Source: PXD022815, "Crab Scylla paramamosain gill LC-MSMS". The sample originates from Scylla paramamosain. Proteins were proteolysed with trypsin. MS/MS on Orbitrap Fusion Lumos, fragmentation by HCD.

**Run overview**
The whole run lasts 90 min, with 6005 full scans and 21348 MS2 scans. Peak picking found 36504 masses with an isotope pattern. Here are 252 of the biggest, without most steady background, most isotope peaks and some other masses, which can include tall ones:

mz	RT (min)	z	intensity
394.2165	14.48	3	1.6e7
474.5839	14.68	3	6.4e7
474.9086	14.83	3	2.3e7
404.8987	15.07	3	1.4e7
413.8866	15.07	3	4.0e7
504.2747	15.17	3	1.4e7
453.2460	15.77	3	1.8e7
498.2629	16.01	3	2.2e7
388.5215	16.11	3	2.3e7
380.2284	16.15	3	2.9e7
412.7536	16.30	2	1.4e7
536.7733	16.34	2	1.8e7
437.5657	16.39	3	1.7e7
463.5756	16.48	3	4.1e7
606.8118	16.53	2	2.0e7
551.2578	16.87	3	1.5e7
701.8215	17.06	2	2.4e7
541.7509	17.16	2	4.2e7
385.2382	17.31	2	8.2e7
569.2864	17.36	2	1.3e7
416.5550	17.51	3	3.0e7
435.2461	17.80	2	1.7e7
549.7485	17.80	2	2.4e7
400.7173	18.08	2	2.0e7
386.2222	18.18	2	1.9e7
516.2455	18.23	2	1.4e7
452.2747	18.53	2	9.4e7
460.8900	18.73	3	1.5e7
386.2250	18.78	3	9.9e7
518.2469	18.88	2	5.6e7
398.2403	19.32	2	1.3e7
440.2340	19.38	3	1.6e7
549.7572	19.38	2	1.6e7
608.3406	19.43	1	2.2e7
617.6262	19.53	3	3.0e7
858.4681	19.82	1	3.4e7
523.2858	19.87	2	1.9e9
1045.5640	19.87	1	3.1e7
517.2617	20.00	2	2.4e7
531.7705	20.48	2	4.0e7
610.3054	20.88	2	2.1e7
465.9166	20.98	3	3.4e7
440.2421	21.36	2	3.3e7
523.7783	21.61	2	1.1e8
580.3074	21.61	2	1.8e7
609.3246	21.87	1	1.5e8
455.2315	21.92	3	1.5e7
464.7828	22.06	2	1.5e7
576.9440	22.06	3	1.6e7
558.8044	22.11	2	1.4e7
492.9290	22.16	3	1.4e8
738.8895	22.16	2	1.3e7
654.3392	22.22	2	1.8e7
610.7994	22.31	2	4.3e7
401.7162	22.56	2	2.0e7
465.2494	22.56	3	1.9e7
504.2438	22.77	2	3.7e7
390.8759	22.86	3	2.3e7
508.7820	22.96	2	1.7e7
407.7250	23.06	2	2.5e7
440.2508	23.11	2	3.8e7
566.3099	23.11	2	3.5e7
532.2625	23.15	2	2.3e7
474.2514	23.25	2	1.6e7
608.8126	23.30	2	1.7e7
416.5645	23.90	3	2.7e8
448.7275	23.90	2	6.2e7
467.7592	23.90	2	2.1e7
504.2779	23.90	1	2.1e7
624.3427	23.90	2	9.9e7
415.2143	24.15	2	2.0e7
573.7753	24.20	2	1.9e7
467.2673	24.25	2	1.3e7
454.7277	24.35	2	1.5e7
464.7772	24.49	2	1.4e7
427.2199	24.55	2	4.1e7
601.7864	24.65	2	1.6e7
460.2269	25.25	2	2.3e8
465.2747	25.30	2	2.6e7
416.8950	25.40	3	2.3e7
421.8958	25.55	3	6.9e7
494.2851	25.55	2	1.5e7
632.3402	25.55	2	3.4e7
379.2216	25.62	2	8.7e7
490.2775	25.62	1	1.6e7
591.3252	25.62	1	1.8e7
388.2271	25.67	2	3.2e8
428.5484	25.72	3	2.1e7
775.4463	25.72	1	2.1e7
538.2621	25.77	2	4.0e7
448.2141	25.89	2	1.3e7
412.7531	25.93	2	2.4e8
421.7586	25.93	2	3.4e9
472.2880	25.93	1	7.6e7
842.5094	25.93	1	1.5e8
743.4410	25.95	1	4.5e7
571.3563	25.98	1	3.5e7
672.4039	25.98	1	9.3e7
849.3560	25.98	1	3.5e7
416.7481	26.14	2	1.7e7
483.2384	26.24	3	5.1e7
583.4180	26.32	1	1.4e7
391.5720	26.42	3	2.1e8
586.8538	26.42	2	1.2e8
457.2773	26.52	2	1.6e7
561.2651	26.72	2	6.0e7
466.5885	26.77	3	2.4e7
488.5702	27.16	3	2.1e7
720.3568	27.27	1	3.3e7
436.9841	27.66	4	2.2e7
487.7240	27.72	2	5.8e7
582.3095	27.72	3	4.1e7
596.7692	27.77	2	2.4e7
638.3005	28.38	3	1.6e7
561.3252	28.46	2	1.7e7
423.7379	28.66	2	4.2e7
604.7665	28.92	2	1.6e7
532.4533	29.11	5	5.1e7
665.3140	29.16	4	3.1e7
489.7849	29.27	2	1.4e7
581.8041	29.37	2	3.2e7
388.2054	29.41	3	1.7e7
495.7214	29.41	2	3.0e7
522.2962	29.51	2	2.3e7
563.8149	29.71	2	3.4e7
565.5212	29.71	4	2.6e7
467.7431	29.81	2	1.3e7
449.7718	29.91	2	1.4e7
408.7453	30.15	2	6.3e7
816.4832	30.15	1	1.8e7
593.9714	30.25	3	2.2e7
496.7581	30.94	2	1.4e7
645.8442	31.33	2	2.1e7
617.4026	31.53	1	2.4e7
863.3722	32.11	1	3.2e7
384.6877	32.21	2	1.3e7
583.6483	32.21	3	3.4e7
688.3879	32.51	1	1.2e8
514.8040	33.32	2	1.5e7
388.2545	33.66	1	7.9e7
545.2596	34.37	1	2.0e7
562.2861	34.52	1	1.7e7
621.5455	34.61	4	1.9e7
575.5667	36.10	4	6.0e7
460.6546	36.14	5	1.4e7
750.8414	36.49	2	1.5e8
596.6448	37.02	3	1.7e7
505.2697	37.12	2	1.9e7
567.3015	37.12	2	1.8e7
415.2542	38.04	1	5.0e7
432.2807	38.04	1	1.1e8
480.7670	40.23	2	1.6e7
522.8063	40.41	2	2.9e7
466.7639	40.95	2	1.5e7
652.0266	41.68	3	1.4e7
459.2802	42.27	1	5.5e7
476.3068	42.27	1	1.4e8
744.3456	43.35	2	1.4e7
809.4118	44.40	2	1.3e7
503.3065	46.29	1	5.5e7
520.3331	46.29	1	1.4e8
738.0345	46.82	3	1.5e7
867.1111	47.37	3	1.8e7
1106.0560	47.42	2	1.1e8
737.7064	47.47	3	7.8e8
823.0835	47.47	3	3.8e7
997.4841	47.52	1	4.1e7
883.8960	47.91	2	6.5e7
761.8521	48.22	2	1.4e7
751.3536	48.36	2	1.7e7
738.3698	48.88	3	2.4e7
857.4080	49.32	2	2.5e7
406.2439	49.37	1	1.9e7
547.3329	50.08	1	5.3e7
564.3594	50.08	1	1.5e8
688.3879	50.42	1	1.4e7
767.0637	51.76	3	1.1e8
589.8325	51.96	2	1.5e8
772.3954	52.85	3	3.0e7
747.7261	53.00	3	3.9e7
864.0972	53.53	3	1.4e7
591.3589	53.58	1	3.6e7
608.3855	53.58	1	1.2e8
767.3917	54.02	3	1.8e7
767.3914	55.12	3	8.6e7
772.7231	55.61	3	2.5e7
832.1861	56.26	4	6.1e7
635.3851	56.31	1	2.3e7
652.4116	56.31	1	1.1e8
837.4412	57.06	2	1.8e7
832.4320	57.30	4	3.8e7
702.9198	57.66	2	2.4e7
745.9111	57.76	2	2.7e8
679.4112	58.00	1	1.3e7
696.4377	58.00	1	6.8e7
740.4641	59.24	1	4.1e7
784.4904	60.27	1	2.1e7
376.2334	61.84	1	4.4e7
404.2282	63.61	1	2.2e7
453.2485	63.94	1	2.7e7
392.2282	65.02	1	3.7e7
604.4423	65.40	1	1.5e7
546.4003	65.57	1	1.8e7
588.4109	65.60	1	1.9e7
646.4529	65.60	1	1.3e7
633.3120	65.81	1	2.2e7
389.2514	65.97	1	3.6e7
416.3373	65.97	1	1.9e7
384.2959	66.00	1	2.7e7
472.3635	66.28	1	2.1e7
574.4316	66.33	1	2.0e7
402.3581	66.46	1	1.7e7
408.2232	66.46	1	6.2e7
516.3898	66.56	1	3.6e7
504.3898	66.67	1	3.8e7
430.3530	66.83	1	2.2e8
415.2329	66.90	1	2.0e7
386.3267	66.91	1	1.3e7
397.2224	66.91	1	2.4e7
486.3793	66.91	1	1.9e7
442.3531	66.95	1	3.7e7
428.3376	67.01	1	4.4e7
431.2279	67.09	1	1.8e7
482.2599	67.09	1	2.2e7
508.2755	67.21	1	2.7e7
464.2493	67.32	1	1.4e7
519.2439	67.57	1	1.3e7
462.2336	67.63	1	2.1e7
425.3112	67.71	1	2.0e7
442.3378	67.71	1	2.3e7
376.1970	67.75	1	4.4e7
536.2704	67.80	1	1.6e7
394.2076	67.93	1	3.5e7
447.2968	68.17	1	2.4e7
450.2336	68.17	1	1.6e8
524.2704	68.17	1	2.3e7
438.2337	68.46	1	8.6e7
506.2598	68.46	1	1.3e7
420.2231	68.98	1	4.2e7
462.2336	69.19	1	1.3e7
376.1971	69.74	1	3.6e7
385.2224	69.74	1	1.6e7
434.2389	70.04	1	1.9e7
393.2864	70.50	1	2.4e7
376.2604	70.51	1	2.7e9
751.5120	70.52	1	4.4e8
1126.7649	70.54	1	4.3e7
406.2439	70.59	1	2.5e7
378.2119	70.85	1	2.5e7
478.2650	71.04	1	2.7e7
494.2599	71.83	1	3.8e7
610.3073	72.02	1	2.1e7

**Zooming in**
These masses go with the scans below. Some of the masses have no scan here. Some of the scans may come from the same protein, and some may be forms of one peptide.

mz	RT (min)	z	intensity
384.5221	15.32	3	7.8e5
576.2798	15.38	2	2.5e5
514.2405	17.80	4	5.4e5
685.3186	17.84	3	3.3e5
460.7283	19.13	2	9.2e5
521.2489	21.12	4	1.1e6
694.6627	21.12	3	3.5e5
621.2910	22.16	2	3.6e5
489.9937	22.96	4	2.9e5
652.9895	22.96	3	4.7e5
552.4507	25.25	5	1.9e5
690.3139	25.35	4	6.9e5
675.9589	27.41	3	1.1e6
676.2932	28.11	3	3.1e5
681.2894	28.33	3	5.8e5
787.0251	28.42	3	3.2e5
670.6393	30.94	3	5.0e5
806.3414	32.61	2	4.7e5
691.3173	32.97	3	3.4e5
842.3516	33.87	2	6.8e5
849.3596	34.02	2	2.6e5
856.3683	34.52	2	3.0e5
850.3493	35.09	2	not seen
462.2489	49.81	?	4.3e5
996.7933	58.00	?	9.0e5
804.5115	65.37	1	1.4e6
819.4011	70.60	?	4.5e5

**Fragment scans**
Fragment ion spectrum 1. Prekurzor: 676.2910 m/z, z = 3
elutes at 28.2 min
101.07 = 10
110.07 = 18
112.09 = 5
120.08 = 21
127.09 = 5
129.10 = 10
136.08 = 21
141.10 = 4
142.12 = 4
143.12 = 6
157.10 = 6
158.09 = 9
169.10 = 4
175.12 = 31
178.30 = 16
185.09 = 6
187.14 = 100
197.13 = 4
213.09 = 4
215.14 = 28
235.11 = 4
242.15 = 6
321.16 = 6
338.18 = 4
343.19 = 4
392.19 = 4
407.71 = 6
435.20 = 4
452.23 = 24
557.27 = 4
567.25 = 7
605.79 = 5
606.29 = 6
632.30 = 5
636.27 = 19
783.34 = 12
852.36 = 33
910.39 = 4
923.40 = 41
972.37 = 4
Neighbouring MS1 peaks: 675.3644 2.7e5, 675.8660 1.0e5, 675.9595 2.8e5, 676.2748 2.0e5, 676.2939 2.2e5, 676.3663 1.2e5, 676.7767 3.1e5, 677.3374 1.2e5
Likeliest peptide: M(+15.99)DGDFYAPSPDEAPRGER selected as M+1
Chance of being right: 0.75
Protein: Titin-like (O3P69_009309, A0AAW0TCK5), if the peptide is right
Assignments:
y1 +R 175.12
y6(2+) 343.19
y7(2+) +E 407.71
y10(2+) +SPD 557.27
y11(2+) +P 605.79
y1-17 158.09
y12-18(2+) 632.30
imm R-17 112.09
imm F 120.08
imm Y 136.08
y11(2+) isotope 606.29

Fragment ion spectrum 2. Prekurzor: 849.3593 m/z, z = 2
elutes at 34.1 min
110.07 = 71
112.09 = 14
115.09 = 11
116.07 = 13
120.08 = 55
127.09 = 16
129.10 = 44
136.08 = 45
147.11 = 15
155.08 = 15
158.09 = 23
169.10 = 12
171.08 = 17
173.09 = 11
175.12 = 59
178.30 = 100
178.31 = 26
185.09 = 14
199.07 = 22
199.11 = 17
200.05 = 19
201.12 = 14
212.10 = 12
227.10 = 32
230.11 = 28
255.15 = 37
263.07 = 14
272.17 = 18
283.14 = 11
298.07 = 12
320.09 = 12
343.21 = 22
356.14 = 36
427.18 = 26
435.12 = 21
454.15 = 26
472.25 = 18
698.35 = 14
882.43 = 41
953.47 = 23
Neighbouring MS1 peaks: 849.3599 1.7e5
Likeliest peptide: M(+15.99)DGDFYAPSPEEAPR
Chance of being right: 0.99
Protein: Titin-like (O3P69_009309, A0AAW0TCK5)
Assignments:
y1 +R 175.12
y2 +P 272.17
y3 +A 343.21
y4 +E 472.25
y6 +PE 698.35
y8 +PS 882.43
y9 +A 953.47
b2 +M(+15.99)D 263.07
b3 +G 320.09
b4 +D 435.12
y1-17 158.09
y2-17 255.15
b2-64 199.07
internal PEE 356.14
internal PEEA 427.18
imm R-17 112.09
imm F 120.08
imm Y 136.08

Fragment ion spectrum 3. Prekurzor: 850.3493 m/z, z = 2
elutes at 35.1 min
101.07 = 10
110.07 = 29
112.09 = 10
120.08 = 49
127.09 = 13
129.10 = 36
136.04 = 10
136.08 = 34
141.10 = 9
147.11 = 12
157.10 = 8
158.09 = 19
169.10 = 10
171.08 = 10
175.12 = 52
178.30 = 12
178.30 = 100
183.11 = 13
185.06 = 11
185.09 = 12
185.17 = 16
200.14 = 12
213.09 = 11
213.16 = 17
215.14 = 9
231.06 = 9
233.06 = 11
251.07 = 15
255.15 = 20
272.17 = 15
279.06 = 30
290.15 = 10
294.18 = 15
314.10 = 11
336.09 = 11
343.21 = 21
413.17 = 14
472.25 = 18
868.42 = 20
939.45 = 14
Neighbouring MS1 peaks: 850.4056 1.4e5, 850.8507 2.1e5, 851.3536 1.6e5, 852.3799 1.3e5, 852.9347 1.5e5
Likeliest peptide: M(+31.99)DGDFYAPSPDEAPR
Chance of being right: 0.85
Protein: Titin-like (O3P69_009309, A0AAW0TCK5)
Assignments:
y1 +R 175.12
y2 +P 272.17
y3 +A 343.21
y4 +E 472.25
y8 868.42
y9 +A 939.45
b2 +M(+31.99)D 279.06
b3 +G 336.09
y1-17 158.09
y2-17 255.15
a1 136.04
a2 251.07
internal AP-28 141.10
internal PS-28 157.10
internal AP 169.10
internal PS 185.09
internal PD 213.09
internal PDEA 413.17
imm R-17 112.09
imm F 120.08
imm Y 136.08

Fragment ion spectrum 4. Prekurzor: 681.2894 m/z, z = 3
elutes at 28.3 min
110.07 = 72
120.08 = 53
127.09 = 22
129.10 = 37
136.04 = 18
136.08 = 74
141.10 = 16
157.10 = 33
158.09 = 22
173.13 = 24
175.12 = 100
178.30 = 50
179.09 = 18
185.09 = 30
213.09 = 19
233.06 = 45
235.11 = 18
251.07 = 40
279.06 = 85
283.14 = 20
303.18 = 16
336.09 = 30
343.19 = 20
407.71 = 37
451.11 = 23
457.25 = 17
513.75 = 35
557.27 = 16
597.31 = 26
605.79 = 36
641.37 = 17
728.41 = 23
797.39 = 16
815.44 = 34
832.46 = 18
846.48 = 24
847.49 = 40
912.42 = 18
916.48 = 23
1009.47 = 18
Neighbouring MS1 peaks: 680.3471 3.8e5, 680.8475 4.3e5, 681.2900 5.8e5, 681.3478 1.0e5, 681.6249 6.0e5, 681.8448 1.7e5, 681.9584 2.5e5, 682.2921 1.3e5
Relative to scan 3, this peptide measures about 342.16 Da heavier. Recurring here: that scan's b2, b3 and y1.
Likeliest peptide: M(+31.99)DGDFYAPSPDEAPRGER
Chance of being right: 0.85
Protein: Titin-like (O3P69_009309, A0AAW0TCK5)
Assignments:
y1 +R 175.12
y6(2+) 343.19
y7(2+) +E 407.71
y9(2+) +PD 513.75
y10(2+) +S 557.27
y11(2+) +P 605.79
b2 +M(+31.99)D 279.06
b3 +G 336.09
b4 +D 451.11
y1-17 158.09
y5-17 597.31
y7-17 797.39
y8-17 912.42
y9-17 1009.47
a1 136.04
a2 251.07
internal PS-28 157.10
internal PS 185.09
internal PD 213.09
internal YA 235.11
imm F 120.08
imm Y 136.08

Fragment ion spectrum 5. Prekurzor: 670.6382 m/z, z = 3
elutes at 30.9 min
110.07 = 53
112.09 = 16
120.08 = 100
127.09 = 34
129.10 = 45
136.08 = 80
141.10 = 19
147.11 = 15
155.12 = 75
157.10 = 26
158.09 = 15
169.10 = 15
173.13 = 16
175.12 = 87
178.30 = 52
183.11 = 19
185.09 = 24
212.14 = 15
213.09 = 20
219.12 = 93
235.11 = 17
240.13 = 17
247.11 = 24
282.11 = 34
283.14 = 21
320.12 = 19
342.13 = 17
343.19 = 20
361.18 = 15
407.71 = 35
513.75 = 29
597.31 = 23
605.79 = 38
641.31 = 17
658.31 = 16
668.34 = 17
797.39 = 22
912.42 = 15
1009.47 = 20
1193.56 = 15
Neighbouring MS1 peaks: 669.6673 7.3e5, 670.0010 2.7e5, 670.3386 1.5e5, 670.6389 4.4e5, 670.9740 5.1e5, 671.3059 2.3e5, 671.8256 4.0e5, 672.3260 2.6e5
Likeliest peptide: M(+15.99)VGDFYAPSPDEAPRGER
Chance of being right: 0.90
Protein: Titin-like (O3P69_009309, A0AAW0TCK5)
Assignments:
y1 +R 175.12
y3 +GE 361.18
y6(2+) +APR 343.19
y7(2+) +E 407.71
y9(2+) +PD 513.75
y11(2+) +PS 605.79
y12(2+) +A 641.31
b2 +M(+15.99)V 247.11
y1-17 158.09
y5-17 597.31
y6-17 668.34
y7-17 797.39
y8-17 912.42
y9-17 1009.47
y11-17 1193.56
b2-64 183.11
b3-64 240.13
a2 219.12
internal VG-28 129.10
internal AP-28 141.10
internal VG 157.10
internal AP 169.10
internal PS 185.09
internal PD 213.09
internal YA 235.11
internal GDF 320.12
internal PDE 342.13
imm R-17 112.09
imm F 120.08
imm Y 136.08

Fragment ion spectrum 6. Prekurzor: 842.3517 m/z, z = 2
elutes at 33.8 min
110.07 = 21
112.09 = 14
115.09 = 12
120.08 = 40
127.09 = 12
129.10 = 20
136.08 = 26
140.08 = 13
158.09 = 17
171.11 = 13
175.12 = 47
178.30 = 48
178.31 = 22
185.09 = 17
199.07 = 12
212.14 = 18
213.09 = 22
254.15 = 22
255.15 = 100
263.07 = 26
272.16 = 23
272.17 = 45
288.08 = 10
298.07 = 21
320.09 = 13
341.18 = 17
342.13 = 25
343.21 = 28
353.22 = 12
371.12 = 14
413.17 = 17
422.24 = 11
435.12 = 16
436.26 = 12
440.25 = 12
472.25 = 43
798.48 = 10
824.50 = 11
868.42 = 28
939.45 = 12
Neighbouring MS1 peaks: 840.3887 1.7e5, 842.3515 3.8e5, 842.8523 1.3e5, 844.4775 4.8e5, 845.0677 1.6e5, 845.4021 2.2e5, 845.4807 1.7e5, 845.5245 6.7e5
Compared with scan 3, this peptide measures about 16.00 Da lighter. Recurring here: that scan's y1, y2, y3, y4, y8 and y9. Moved by the same mass: that scan's b2 to 263.07, b3 to 320.09.
Likeliest peptide: M(+15.99)DGDFYAPSPDEAPR
Chance of being right: 0.99
Protein: Titin-like (O3P69_009309, A0AAW0TCK5)
Assignments:
y1 +R 175.12
y2 +P 272.17
y3 +A 343.21
y4 +E 472.25
y8 868.42
y9 +A 939.45
b2 +M(+15.99)D 263.07
b3 +G 320.09
b4 +D 435.12
y1-17 158.09
y2-17 255.15
b2-64 199.07
b4-64 371.12
internal PS 185.09
internal PD 213.09
internal DGD 288.08
internal PDE 342.13
internal PDEA 413.17
imm R-17 112.09
imm F 120.08
imm Y 136.08

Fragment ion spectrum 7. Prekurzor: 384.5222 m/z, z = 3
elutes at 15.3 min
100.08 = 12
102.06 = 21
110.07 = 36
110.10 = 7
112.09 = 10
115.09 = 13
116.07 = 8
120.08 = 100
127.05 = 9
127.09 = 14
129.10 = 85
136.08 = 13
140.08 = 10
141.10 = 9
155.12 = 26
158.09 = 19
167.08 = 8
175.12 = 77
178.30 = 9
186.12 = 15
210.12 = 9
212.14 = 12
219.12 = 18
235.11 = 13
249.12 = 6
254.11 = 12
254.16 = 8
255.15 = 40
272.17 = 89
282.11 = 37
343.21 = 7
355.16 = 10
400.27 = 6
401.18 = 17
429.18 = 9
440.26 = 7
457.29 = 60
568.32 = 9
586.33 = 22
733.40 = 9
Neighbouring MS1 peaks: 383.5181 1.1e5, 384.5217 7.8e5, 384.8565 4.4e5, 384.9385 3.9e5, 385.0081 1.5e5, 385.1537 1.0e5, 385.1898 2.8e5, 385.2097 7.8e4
Likeliest peptide: MTGEFEGKPR
Chance of being right: 0.65
Competing matches: M(+15.99)VGDFEGKPR (0.20)
Different peptides fit this precursor.
Protein: Titin-like (O3P69_009309, A0AAW0TCK5), if the peptide is right
Assignments for the leading candidate:
y1 +R 175.12
y2 +P 272.17
y3 +K 400.27
y4 +G 457.29
y5 +E 586.33
y6 +F 733.40
y1-17 158.09
y2-18 254.16
y2-17 255.15
y4-17 440.26
y5-18 568.32
internal GK 186.12
imm E 102.06
imm R-17 112.09
imm F 120.08

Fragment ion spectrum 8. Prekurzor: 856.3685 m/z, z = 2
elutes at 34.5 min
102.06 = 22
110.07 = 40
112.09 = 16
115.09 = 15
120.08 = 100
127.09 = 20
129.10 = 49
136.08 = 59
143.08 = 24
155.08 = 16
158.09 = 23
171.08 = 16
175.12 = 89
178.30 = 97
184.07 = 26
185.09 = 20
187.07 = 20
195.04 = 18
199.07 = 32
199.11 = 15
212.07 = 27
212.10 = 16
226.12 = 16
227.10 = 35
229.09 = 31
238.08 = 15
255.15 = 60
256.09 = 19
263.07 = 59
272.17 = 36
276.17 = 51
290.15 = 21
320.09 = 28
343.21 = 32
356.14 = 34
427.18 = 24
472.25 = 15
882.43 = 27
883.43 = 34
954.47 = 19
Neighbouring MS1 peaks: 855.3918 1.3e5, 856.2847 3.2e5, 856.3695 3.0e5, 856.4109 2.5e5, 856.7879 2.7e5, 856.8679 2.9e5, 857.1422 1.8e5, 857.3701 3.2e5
Likeliest peptide: M(+15.99)DGEFYAPSPEEAPR
Chance of being right: 0.99
Protein: Titin-like (O3P69_009309, A0AAW0TCK5)
Assignments:
y1 +R 175.12
y2 +P 272.17
y3 +A 343.21
y4 +E 472.25
y8 882.43
b2 +M(+15.99)D 263.07
b3 +G 320.09
y1-17 158.09
y2-17 255.15
b2-64 199.07
b3-64 256.09
internal PS 185.09
internal GE 187.07
internal PE-28 199.11
internal PE 227.10
internal PEE 356.14
internal PEEA 427.18
imm E 102.06
imm R-17 112.09
imm F 120.08
imm Y 136.08

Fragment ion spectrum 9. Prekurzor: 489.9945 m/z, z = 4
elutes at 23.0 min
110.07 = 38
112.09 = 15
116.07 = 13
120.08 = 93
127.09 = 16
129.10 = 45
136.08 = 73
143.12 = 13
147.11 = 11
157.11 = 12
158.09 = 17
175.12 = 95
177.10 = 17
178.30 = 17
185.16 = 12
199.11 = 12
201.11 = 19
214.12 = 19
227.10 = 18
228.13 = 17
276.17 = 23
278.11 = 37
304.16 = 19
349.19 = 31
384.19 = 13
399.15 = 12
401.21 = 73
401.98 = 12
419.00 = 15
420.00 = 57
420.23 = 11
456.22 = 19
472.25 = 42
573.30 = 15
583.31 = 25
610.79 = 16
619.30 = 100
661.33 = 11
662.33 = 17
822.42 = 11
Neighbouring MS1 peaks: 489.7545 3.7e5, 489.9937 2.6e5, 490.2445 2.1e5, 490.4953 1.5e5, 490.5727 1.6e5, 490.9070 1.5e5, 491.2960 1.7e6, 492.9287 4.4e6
Likeliest peptide: RPSDNLRPEGDFTAPER
Chance of being right: 0.99
Protein: Titin-like (O3P69_009309, A0AAW0TCK5)
Assignments:
y1 +R 175.12
y2 +E 304.16
y3 +P 401.21
y3(2+) 201.11
y4 +A 472.25
y5 +T 573.30
b4 456.22
b7(2+) +NLR 420.23
b11(2+) 619.30
y1-18 157.11
y1-17 158.09
y3-17 384.19
b7-17 822.42
b11-17(2+) 610.79
internal PE-28 199.11
internal PE 227.10
internal NL 228.13
internal PEGD 399.15
imm R-17 112.09
imm F 120.08

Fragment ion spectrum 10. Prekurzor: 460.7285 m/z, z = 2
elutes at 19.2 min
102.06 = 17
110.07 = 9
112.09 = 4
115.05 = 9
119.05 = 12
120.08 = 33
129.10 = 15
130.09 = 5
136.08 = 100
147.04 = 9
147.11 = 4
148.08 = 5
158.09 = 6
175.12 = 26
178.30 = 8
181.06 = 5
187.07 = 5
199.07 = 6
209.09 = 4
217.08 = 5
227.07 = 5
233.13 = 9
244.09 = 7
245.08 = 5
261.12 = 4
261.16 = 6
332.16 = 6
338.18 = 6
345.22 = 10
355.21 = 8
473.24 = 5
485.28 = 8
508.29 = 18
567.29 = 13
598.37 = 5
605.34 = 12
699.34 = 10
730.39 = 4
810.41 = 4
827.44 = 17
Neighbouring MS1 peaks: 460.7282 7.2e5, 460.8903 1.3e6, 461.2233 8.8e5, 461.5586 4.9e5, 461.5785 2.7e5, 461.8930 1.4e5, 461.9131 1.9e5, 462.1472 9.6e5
Likeliest peptide: EDAPYAVR
Chance of being right: 0.99
Protein: Titin-like (O3P69_009309, A0AAW0TCK5)
Assignments:
y1 +R 175.12
y3 +AV 345.22
y4 +Y 508.29
y5 +P 605.34
b2 +ED 245.08
y1-17 158.09
b2-18 227.07
a1 102.06
a2 217.08
internal DA 187.07
internal PY-28 233.13
internal PY 261.12
internal APY 332.16
imm R-17 112.09
imm Y 136.08

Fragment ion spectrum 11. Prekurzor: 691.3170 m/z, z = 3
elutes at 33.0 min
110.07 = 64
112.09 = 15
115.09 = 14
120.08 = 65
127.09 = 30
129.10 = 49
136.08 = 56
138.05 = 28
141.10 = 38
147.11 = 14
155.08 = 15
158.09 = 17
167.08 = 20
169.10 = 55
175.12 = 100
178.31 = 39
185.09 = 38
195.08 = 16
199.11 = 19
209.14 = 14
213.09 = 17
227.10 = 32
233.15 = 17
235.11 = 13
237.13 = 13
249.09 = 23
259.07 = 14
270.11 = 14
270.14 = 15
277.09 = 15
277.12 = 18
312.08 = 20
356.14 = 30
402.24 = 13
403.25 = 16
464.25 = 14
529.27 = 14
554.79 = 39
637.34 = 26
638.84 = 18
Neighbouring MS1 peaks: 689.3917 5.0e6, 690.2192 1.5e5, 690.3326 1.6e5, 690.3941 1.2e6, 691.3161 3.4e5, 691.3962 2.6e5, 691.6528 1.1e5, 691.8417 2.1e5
Likeliest peptide: M(+15.99)EGDFEAPAPEEVPRPER
Chance of being right: 0.60
Protein: Titin-like (O3P69_009309, A0AAW0TCK5), if the peptide is right
Assignments:
y1 +R 175.12
y9(2+) 554.79
y11(2+) +PA 638.84
b2 +M(+15.99)E 277.09
y1-17 158.09
y5-17 637.34
b2-64 213.09
b2-18 259.07
b3-64 270.11
a2 249.09
internal PEE 356.14
imm R-17 112.09
imm F 120.08

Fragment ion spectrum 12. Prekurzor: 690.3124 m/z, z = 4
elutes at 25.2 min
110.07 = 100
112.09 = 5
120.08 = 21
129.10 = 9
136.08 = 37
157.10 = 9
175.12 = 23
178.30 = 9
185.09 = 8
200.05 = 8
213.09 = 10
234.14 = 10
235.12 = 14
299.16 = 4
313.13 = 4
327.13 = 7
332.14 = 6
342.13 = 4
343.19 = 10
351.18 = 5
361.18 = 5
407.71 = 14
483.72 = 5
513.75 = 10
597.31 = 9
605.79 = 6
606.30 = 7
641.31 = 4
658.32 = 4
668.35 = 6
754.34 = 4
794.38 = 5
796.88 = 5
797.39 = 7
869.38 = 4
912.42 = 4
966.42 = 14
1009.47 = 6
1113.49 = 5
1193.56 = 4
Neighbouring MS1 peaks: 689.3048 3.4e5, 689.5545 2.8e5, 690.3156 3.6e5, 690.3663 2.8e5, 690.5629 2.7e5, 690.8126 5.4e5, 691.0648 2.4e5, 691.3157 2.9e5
Relative to scan 4, the neutral mass is about 716.37 Da heavier. The peaks in common include that scan's y1, y6(2+), y7(2+), y9(2+) and y11(2+).
Likeliest peptide: HPDNLRM(+15.99)DGDFYAPSPDEAPRGER
Chance of being right: 0.90
Protein: Titin-like (O3P69_009309, A0AAW0TCK5)
Assignments:
y1 +R 175.12
y3 +GE 361.18
y6(2+) +APR 343.19
y7(2+) +E 407.71
y9(2+) +PD 513.75
y11(2+) +PS 605.79
y12(2+) +A 641.31
b2 +HP 235.12
y5-17 597.31
y5-17(2+) 299.16
y6-17 668.35
y7-17 797.39
y8-17 912.42
y9-17 1009.47
y11-17 1193.56
b3-18 332.14
internal PS-28 157.10
internal PS 185.09
internal PD 213.09
internal PDN 327.13
internal PDE 342.13
imm H 110.07
imm R-17 112.09
imm F 120.08
imm Y 136.08
y11(2+) isotope 606.30

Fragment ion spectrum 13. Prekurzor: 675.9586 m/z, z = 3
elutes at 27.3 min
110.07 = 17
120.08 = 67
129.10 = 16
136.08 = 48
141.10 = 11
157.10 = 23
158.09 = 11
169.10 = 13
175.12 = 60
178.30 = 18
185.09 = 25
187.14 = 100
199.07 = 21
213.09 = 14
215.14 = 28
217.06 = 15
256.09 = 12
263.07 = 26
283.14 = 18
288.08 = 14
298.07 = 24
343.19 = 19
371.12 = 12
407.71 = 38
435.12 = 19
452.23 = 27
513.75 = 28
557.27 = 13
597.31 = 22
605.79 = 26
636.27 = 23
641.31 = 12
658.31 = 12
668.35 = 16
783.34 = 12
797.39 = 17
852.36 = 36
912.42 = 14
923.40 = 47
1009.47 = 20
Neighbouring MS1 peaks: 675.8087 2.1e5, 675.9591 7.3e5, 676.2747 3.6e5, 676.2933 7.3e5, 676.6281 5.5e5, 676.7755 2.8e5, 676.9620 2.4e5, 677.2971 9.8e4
Relative to scan 6, this peptide measures about 342.17 Da heavier. Shared peaks include scan 6's b2, b4 and y1.
Likeliest peptide: M(+15.99)DGDFYAPSPDEAPRGER
Chance of being right: 0.99
Protein: Titin-like (O3P69_009309, A0AAW0TCK5)
Assignments:
y1 +R 175.12
y6(2+) 343.19
y7(2+) +E 407.71
y9(2+) +PD 513.75
y10(2+) +S 557.27
y11(2+) +P 605.79
y12(2+) +A 641.31
b2 +M(+15.99)D 263.07
b4 +GD 435.12
y1-17 158.09
y5-17 597.31
y6-17 668.35
y7-17 797.39
y8-17 912.42
y9-17 1009.47
b2-64 199.07
b3-64 256.09
b4-64 371.12
internal AP-28 141.10
internal PS-28 157.10
internal AP 169.10
internal PS 185.09
internal PD 213.09
internal DGD 288.08
imm F 120.08
imm Y 136.08

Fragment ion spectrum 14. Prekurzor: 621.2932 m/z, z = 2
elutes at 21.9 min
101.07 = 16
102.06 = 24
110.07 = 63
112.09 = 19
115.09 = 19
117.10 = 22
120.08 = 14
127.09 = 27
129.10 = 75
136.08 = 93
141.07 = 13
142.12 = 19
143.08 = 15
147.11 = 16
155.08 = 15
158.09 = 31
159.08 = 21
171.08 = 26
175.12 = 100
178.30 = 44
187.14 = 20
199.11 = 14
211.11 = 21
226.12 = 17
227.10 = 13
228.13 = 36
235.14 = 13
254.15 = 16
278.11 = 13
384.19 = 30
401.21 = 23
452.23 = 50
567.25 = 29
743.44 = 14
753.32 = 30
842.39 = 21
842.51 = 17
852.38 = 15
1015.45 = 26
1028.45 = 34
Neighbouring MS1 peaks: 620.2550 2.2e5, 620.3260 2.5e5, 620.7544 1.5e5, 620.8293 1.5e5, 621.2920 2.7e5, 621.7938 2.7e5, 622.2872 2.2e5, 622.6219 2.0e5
Likeliest peptide: LTGEYNYPER
Chance of being right: 0.60
Protein: Titin-like (O3P69_009309, A0AAW0TCK5), if the peptide is right
Assignments:
y1 +R 175.12
y3 +PE 401.21
y1-17 158.09
y3-17 384.19
b3-18 254.15
a2 187.14
imm E 102.06
imm R-17 112.09
imm Y 136.08

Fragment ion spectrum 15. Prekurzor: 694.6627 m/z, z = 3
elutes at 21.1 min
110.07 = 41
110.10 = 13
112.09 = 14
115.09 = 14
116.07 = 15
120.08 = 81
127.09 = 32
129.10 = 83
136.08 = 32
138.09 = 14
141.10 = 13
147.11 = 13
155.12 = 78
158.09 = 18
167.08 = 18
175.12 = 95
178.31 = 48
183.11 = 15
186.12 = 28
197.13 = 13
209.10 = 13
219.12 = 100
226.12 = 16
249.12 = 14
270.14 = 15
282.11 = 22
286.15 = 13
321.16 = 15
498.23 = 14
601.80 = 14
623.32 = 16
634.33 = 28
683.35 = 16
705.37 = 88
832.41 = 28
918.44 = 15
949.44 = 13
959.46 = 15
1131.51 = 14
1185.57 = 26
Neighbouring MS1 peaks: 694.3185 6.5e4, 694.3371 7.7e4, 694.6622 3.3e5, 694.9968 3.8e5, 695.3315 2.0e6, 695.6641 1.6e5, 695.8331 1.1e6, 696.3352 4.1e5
Likeliest peptide: M(+15.99)VGDFEGKPREDAPYAQR
Chance of being right: 0.90
Protein: Titin-like (O3P69_009309, A0AAW0TCK5)
Assignments:
y1 +R 175.12
y5 634.33
y6 +A 705.37
y8 +ED 949.44
y10(2+) +PR 601.80
y14(2+) 832.41
y16(2+) +GD 918.44
y1-17 158.09
y2-17 286.15
y10-17 1185.57
y17-17(2+) 959.46
b2-64 183.11
a2 219.12
internal GK 186.12
internal PRED 498.23
imm R-17 112.09
imm F 120.08
imm Y 136.08

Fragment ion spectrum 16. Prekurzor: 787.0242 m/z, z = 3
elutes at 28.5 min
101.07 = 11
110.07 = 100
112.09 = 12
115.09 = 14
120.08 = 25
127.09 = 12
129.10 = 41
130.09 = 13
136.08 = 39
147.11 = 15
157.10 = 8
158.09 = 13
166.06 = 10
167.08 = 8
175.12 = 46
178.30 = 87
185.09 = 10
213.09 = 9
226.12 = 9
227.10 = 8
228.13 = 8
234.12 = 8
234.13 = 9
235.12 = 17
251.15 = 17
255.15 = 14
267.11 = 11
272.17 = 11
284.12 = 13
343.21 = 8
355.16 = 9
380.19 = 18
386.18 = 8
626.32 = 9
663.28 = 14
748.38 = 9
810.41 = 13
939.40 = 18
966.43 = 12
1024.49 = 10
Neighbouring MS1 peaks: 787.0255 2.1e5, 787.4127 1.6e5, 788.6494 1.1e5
Likeliest peptide: HPDNLRM(+15.99)DGDFYAPSPGEAPR selected as M+1
Chance of being right: 0.85
Protein: Titin-like (O3P69_009309, A0AAW0TCK5)
Assignments:
y1 +R 175.12
y2 +P 272.17
y3 +A 343.21
y6 +PGE 626.32
y8 +PS 810.41
b2 +HP 235.12
y1-17 158.09
y2-17 255.15
internal PS-28 157.10
internal PS-18 167.08
internal PS 185.09
internal PD 213.09
internal NL 228.13
internal PGE 284.12
internal PGEA 355.16
imm H 110.07
imm R-17 112.09
imm F 120.08
imm Y 136.08

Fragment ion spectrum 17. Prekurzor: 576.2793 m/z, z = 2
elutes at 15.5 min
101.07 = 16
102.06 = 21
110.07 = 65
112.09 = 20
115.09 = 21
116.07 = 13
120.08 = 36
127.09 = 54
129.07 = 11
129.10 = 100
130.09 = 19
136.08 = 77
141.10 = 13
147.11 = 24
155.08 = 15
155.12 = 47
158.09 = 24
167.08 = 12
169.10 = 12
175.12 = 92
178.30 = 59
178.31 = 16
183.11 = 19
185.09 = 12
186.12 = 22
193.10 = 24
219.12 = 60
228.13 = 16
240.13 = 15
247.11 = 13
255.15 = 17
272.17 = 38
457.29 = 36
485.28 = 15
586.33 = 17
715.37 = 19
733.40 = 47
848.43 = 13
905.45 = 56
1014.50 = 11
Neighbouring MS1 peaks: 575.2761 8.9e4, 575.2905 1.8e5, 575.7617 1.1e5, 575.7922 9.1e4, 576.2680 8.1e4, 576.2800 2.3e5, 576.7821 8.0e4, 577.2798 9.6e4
Likeliest peptide: M(+15.99)VGDFEGKPR
Chance of being right: 0.99
Protein: Titin-like (O3P69_009309, A0AAW0TCK5)
Assignments:
y1 +R 175.12
y2 +P 272.17
y4 +GK 457.29
y5 +E 586.33
y6 +F 733.40
y7 +D 848.43
y8 +G 905.45
b2 +M(+15.99)V 247.11
y1-17 158.09
y2-17 255.15
b2-64 183.11
b3-64 240.13
a2 219.12
imm E 102.06
imm R-17 112.09
imm F 120.08

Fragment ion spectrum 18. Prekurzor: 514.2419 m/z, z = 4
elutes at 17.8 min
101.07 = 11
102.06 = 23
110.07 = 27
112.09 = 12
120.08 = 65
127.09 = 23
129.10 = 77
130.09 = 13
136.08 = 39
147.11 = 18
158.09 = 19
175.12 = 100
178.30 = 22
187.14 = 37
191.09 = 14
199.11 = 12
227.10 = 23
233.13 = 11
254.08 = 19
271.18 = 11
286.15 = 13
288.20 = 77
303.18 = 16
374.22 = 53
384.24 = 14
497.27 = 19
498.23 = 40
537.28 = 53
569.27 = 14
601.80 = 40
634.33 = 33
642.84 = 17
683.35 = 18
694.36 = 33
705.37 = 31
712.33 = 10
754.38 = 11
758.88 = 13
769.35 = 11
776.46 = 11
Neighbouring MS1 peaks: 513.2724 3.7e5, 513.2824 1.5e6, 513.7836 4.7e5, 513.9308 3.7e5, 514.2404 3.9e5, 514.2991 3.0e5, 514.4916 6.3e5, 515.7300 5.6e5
Likeliest peptide: M(+15.99)AGDFEGKPREDAPYAQR
Chance of being right: 0.99
Protein: Titin-like (O3P69_009309, A0AAW0TCK5)
Assignments:
y1 +R 175.12
y2 +Q 303.18
y3 +A 374.22
y4 +Y 537.28
y5 +P 634.33
y6 +A 705.37
y10(2+) 601.80
y12(2+) +GK 694.36
y13(2+) +E 758.88
y1-17 158.09
y2-17 286.15
a2 191.09
internal PRED 498.23
internal PREDA 569.27
imm Q 101.07
imm E 102.06
imm R-17 112.09
imm F 120.08
imm Y 136.08

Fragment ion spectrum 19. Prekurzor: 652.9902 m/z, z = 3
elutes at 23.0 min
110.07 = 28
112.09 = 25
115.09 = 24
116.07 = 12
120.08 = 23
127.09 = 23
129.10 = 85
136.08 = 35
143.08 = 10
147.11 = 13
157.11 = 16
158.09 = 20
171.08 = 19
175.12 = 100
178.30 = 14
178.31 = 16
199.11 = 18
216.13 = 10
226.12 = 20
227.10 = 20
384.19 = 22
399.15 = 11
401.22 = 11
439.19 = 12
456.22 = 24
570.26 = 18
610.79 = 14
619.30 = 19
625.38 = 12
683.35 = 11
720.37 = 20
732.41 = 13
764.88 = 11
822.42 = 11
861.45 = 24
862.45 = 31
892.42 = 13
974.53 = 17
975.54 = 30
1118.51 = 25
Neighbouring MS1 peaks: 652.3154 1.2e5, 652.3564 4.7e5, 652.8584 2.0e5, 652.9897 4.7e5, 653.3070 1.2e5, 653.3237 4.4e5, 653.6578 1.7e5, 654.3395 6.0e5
Same neutral mass as scan 9, in a different charge state and at about the same time. The peaks in common include that scan's b4, b11(2+), y1 and y3.
Likeliest peptide: RPSDNLRPEGDFTAPER
Chance of being right: 0.99
Protein: Titin-like (O3P69_009309, A0AAW0TCK5)
Assignments:
y1 +R 175.12
y3 +PE 401.22
y6 +FTA 720.37
y8 +GD 892.42
y10 +PE 1118.51
b4 456.22
b5 +N 570.26
b6 +L 683.35
b11(2+) 619.30
y1-18 157.11
y1-17 158.09
y3-17 384.19
b4-17 439.19
b7-17 822.42
b11-17(2+) 610.79
internal PEGD 399.15
imm R-17 112.09
imm F 120.08

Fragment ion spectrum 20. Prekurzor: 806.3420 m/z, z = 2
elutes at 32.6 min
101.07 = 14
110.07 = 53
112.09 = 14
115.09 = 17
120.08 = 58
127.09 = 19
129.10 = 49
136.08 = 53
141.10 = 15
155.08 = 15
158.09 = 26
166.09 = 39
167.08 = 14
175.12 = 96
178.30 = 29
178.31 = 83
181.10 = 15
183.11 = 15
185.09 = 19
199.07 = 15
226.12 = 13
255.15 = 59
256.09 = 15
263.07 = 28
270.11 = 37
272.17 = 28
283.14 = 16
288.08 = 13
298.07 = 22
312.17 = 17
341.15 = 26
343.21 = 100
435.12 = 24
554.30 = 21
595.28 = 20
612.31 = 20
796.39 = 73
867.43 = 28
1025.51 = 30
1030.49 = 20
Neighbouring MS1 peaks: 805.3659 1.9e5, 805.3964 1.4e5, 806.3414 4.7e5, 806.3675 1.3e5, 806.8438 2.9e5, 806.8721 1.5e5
Likeliest peptide: M(+15.99)DGDFYAPSPGDAPR
Chance of being right: 0.99
Protein: Titin-like (O3P69_009309, A0AAW0TCK5)
Assignments:
y1 +R 175.12
y2 +P 272.17
y3 +A 343.21
y6 +PGD 612.31
y8 +PS 796.39
y9 +A 867.43
y10 +Y 1030.49
b2 +M(+15.99)D 263.07
b4 +GD 435.12
y1-17 158.09
y2-17 255.15
y6-17 595.28
b2-64 199.07
b3-64 256.09
internal PG-28 127.09
internal PG 155.08
internal PS-18 167.08
internal PS 185.09
internal PGD 270.11
internal DGD 288.08
internal PGDA 341.15
imm R-17 112.09
imm F 120.08
imm Y 136.08

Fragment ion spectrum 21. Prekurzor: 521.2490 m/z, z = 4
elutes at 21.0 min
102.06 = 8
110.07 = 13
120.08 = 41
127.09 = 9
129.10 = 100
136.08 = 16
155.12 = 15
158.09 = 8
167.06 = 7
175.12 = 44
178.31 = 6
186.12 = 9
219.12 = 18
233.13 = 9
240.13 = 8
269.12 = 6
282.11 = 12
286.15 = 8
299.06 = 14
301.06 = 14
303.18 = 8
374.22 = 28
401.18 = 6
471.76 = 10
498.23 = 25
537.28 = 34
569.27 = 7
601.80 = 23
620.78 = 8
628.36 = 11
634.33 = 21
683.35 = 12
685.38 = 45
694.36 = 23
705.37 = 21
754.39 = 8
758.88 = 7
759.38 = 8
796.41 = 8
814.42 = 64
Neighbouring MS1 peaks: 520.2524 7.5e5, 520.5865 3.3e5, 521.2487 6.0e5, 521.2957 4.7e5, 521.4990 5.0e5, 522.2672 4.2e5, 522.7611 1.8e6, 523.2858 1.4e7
Same neutral mass as scan 15, at another charge and at about the same time. Shared peaks include that scan's y1, y5, y6 and y10(2+).
Likeliest peptide: M(+15.99)VGDFEGKPREDAPYAQR
Chance of being right: 0.99
Protein: Titin-like (O3P69_009309, A0AAW0TCK5)
Assignments:
y1 +R 175.12
y2 +Q 303.18
y3 +A 374.22
y4 +Y 537.28
y5 +P 634.33
y6 +A 705.37
y10(2+) 601.80
y12(2+) +GK 694.36
y13(2+) +E 758.88
y1-17 158.09
y2-17 286.15
b3-64 240.13
a2 219.12
internal GK 186.12
internal RED 401.18
internal PRED 498.23
internal PREDA 569.27
imm E 102.06
imm F 120.08
imm Y 136.08
y13(2+) isotope 759.38

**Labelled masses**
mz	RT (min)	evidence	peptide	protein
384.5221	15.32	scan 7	MTGEFEGKPR (uncertain)	Titin-like (A0AAW0TCK5), if the peptide is right
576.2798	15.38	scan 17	M(+15.99)VGDFEGKPR	Titin-like (A0AAW0TCK5)
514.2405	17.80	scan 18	M(+15.99)AGDFEGKPREDAPYAQR	Titin-like (A0AAW0TCK5)
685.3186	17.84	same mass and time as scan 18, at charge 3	M(+15.99)AGDFEGKPREDAPYAQR	Titin-like (A0AAW0TCK5)
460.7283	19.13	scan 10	EDAPYAVR	Titin-like (A0AAW0TCK5)
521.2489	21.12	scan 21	M(+15.99)VGDFEGKPREDAPYAQR	Titin-like (A0AAW0TCK5)
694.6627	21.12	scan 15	M(+15.99)VGDFEGKPREDAPYAQR	Titin-like (A0AAW0TCK5)
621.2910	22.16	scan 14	LTGEYNYPER (uncertain)	Titin-like (A0AAW0TCK5), if the peptide is right
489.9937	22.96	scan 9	RPSDNLRPEGDFTAPER	Titin-like (A0AAW0TCK5)
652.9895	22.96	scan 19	RPSDNLRPEGDFTAPER	Titin-like (A0AAW0TCK5)
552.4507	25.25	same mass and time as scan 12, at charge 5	HPDNLRM(+15.99)DGDFYAPSPDEAPRGER	Titin-like (A0AAW0TCK5)
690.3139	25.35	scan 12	HPDNLRM(+15.99)DGDFYAPSPDEAPRGER	Titin-like (A0AAW0TCK5)
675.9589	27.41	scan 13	M(+15.99)DGDFYAPSPDEAPRGER	Titin-like (A0AAW0TCK5)
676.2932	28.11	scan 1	M(+15.99)DGDFYAPSPDEAPRGER selected as M+1 (uncertain)	Titin-like (A0AAW0TCK5), if the peptide is right
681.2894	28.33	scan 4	M(+31.99)DGDFYAPSPDEAPRGER	Titin-like (A0AAW0TCK5)
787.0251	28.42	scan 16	HPDNLRM(+15.99)DGDFYAPSPGEAPR selected as M+1	Titin-like (A0AAW0TCK5)
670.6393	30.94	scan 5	M(+15.99)VGDFYAPSPDEAPRGER	Titin-like (A0AAW0TCK5)
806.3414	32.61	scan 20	M(+15.99)DGDFYAPSPGDAPR	Titin-like (A0AAW0TCK5)
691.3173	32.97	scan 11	M(+15.99)EGDFEAPAPEEVPRPER (uncertain)	Titin-like (A0AAW0TCK5), if the peptide is right
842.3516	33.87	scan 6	M(+15.99)DGDFYAPSPDEAPR	Titin-like (A0AAW0TCK5)
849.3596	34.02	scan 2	M(+15.99)DGDFYAPSPEEAPR	Titin-like (A0AAW0TCK5)
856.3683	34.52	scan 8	M(+15.99)DGEFYAPSPEEAPR	Titin-like (A0AAW0TCK5)
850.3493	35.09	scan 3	M(+31.99)DGDFYAPSPDEAPR	Titin-like (A0AAW0TCK5)
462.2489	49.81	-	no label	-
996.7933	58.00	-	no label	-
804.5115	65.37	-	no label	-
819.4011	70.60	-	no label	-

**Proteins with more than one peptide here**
- Scans 2, 3, 4, 5, 6, 8, 9, 10, 12, 13, 15, 16, 17, 18, 19, 20 and 21: 13 peptides of Titin-like (O3P69_009309, A0AAW0TCK5). These scans cover residues 502-518, 1465-1482, 1488-1511, 1639-1648, 1697-1714, 1726-1740, 1843-1857, 1953-1973, 2114-2121, 2365-2379 and 2598-2615 of its 3518 residues. Scans 1, 7, 11 and 14 may belong here too.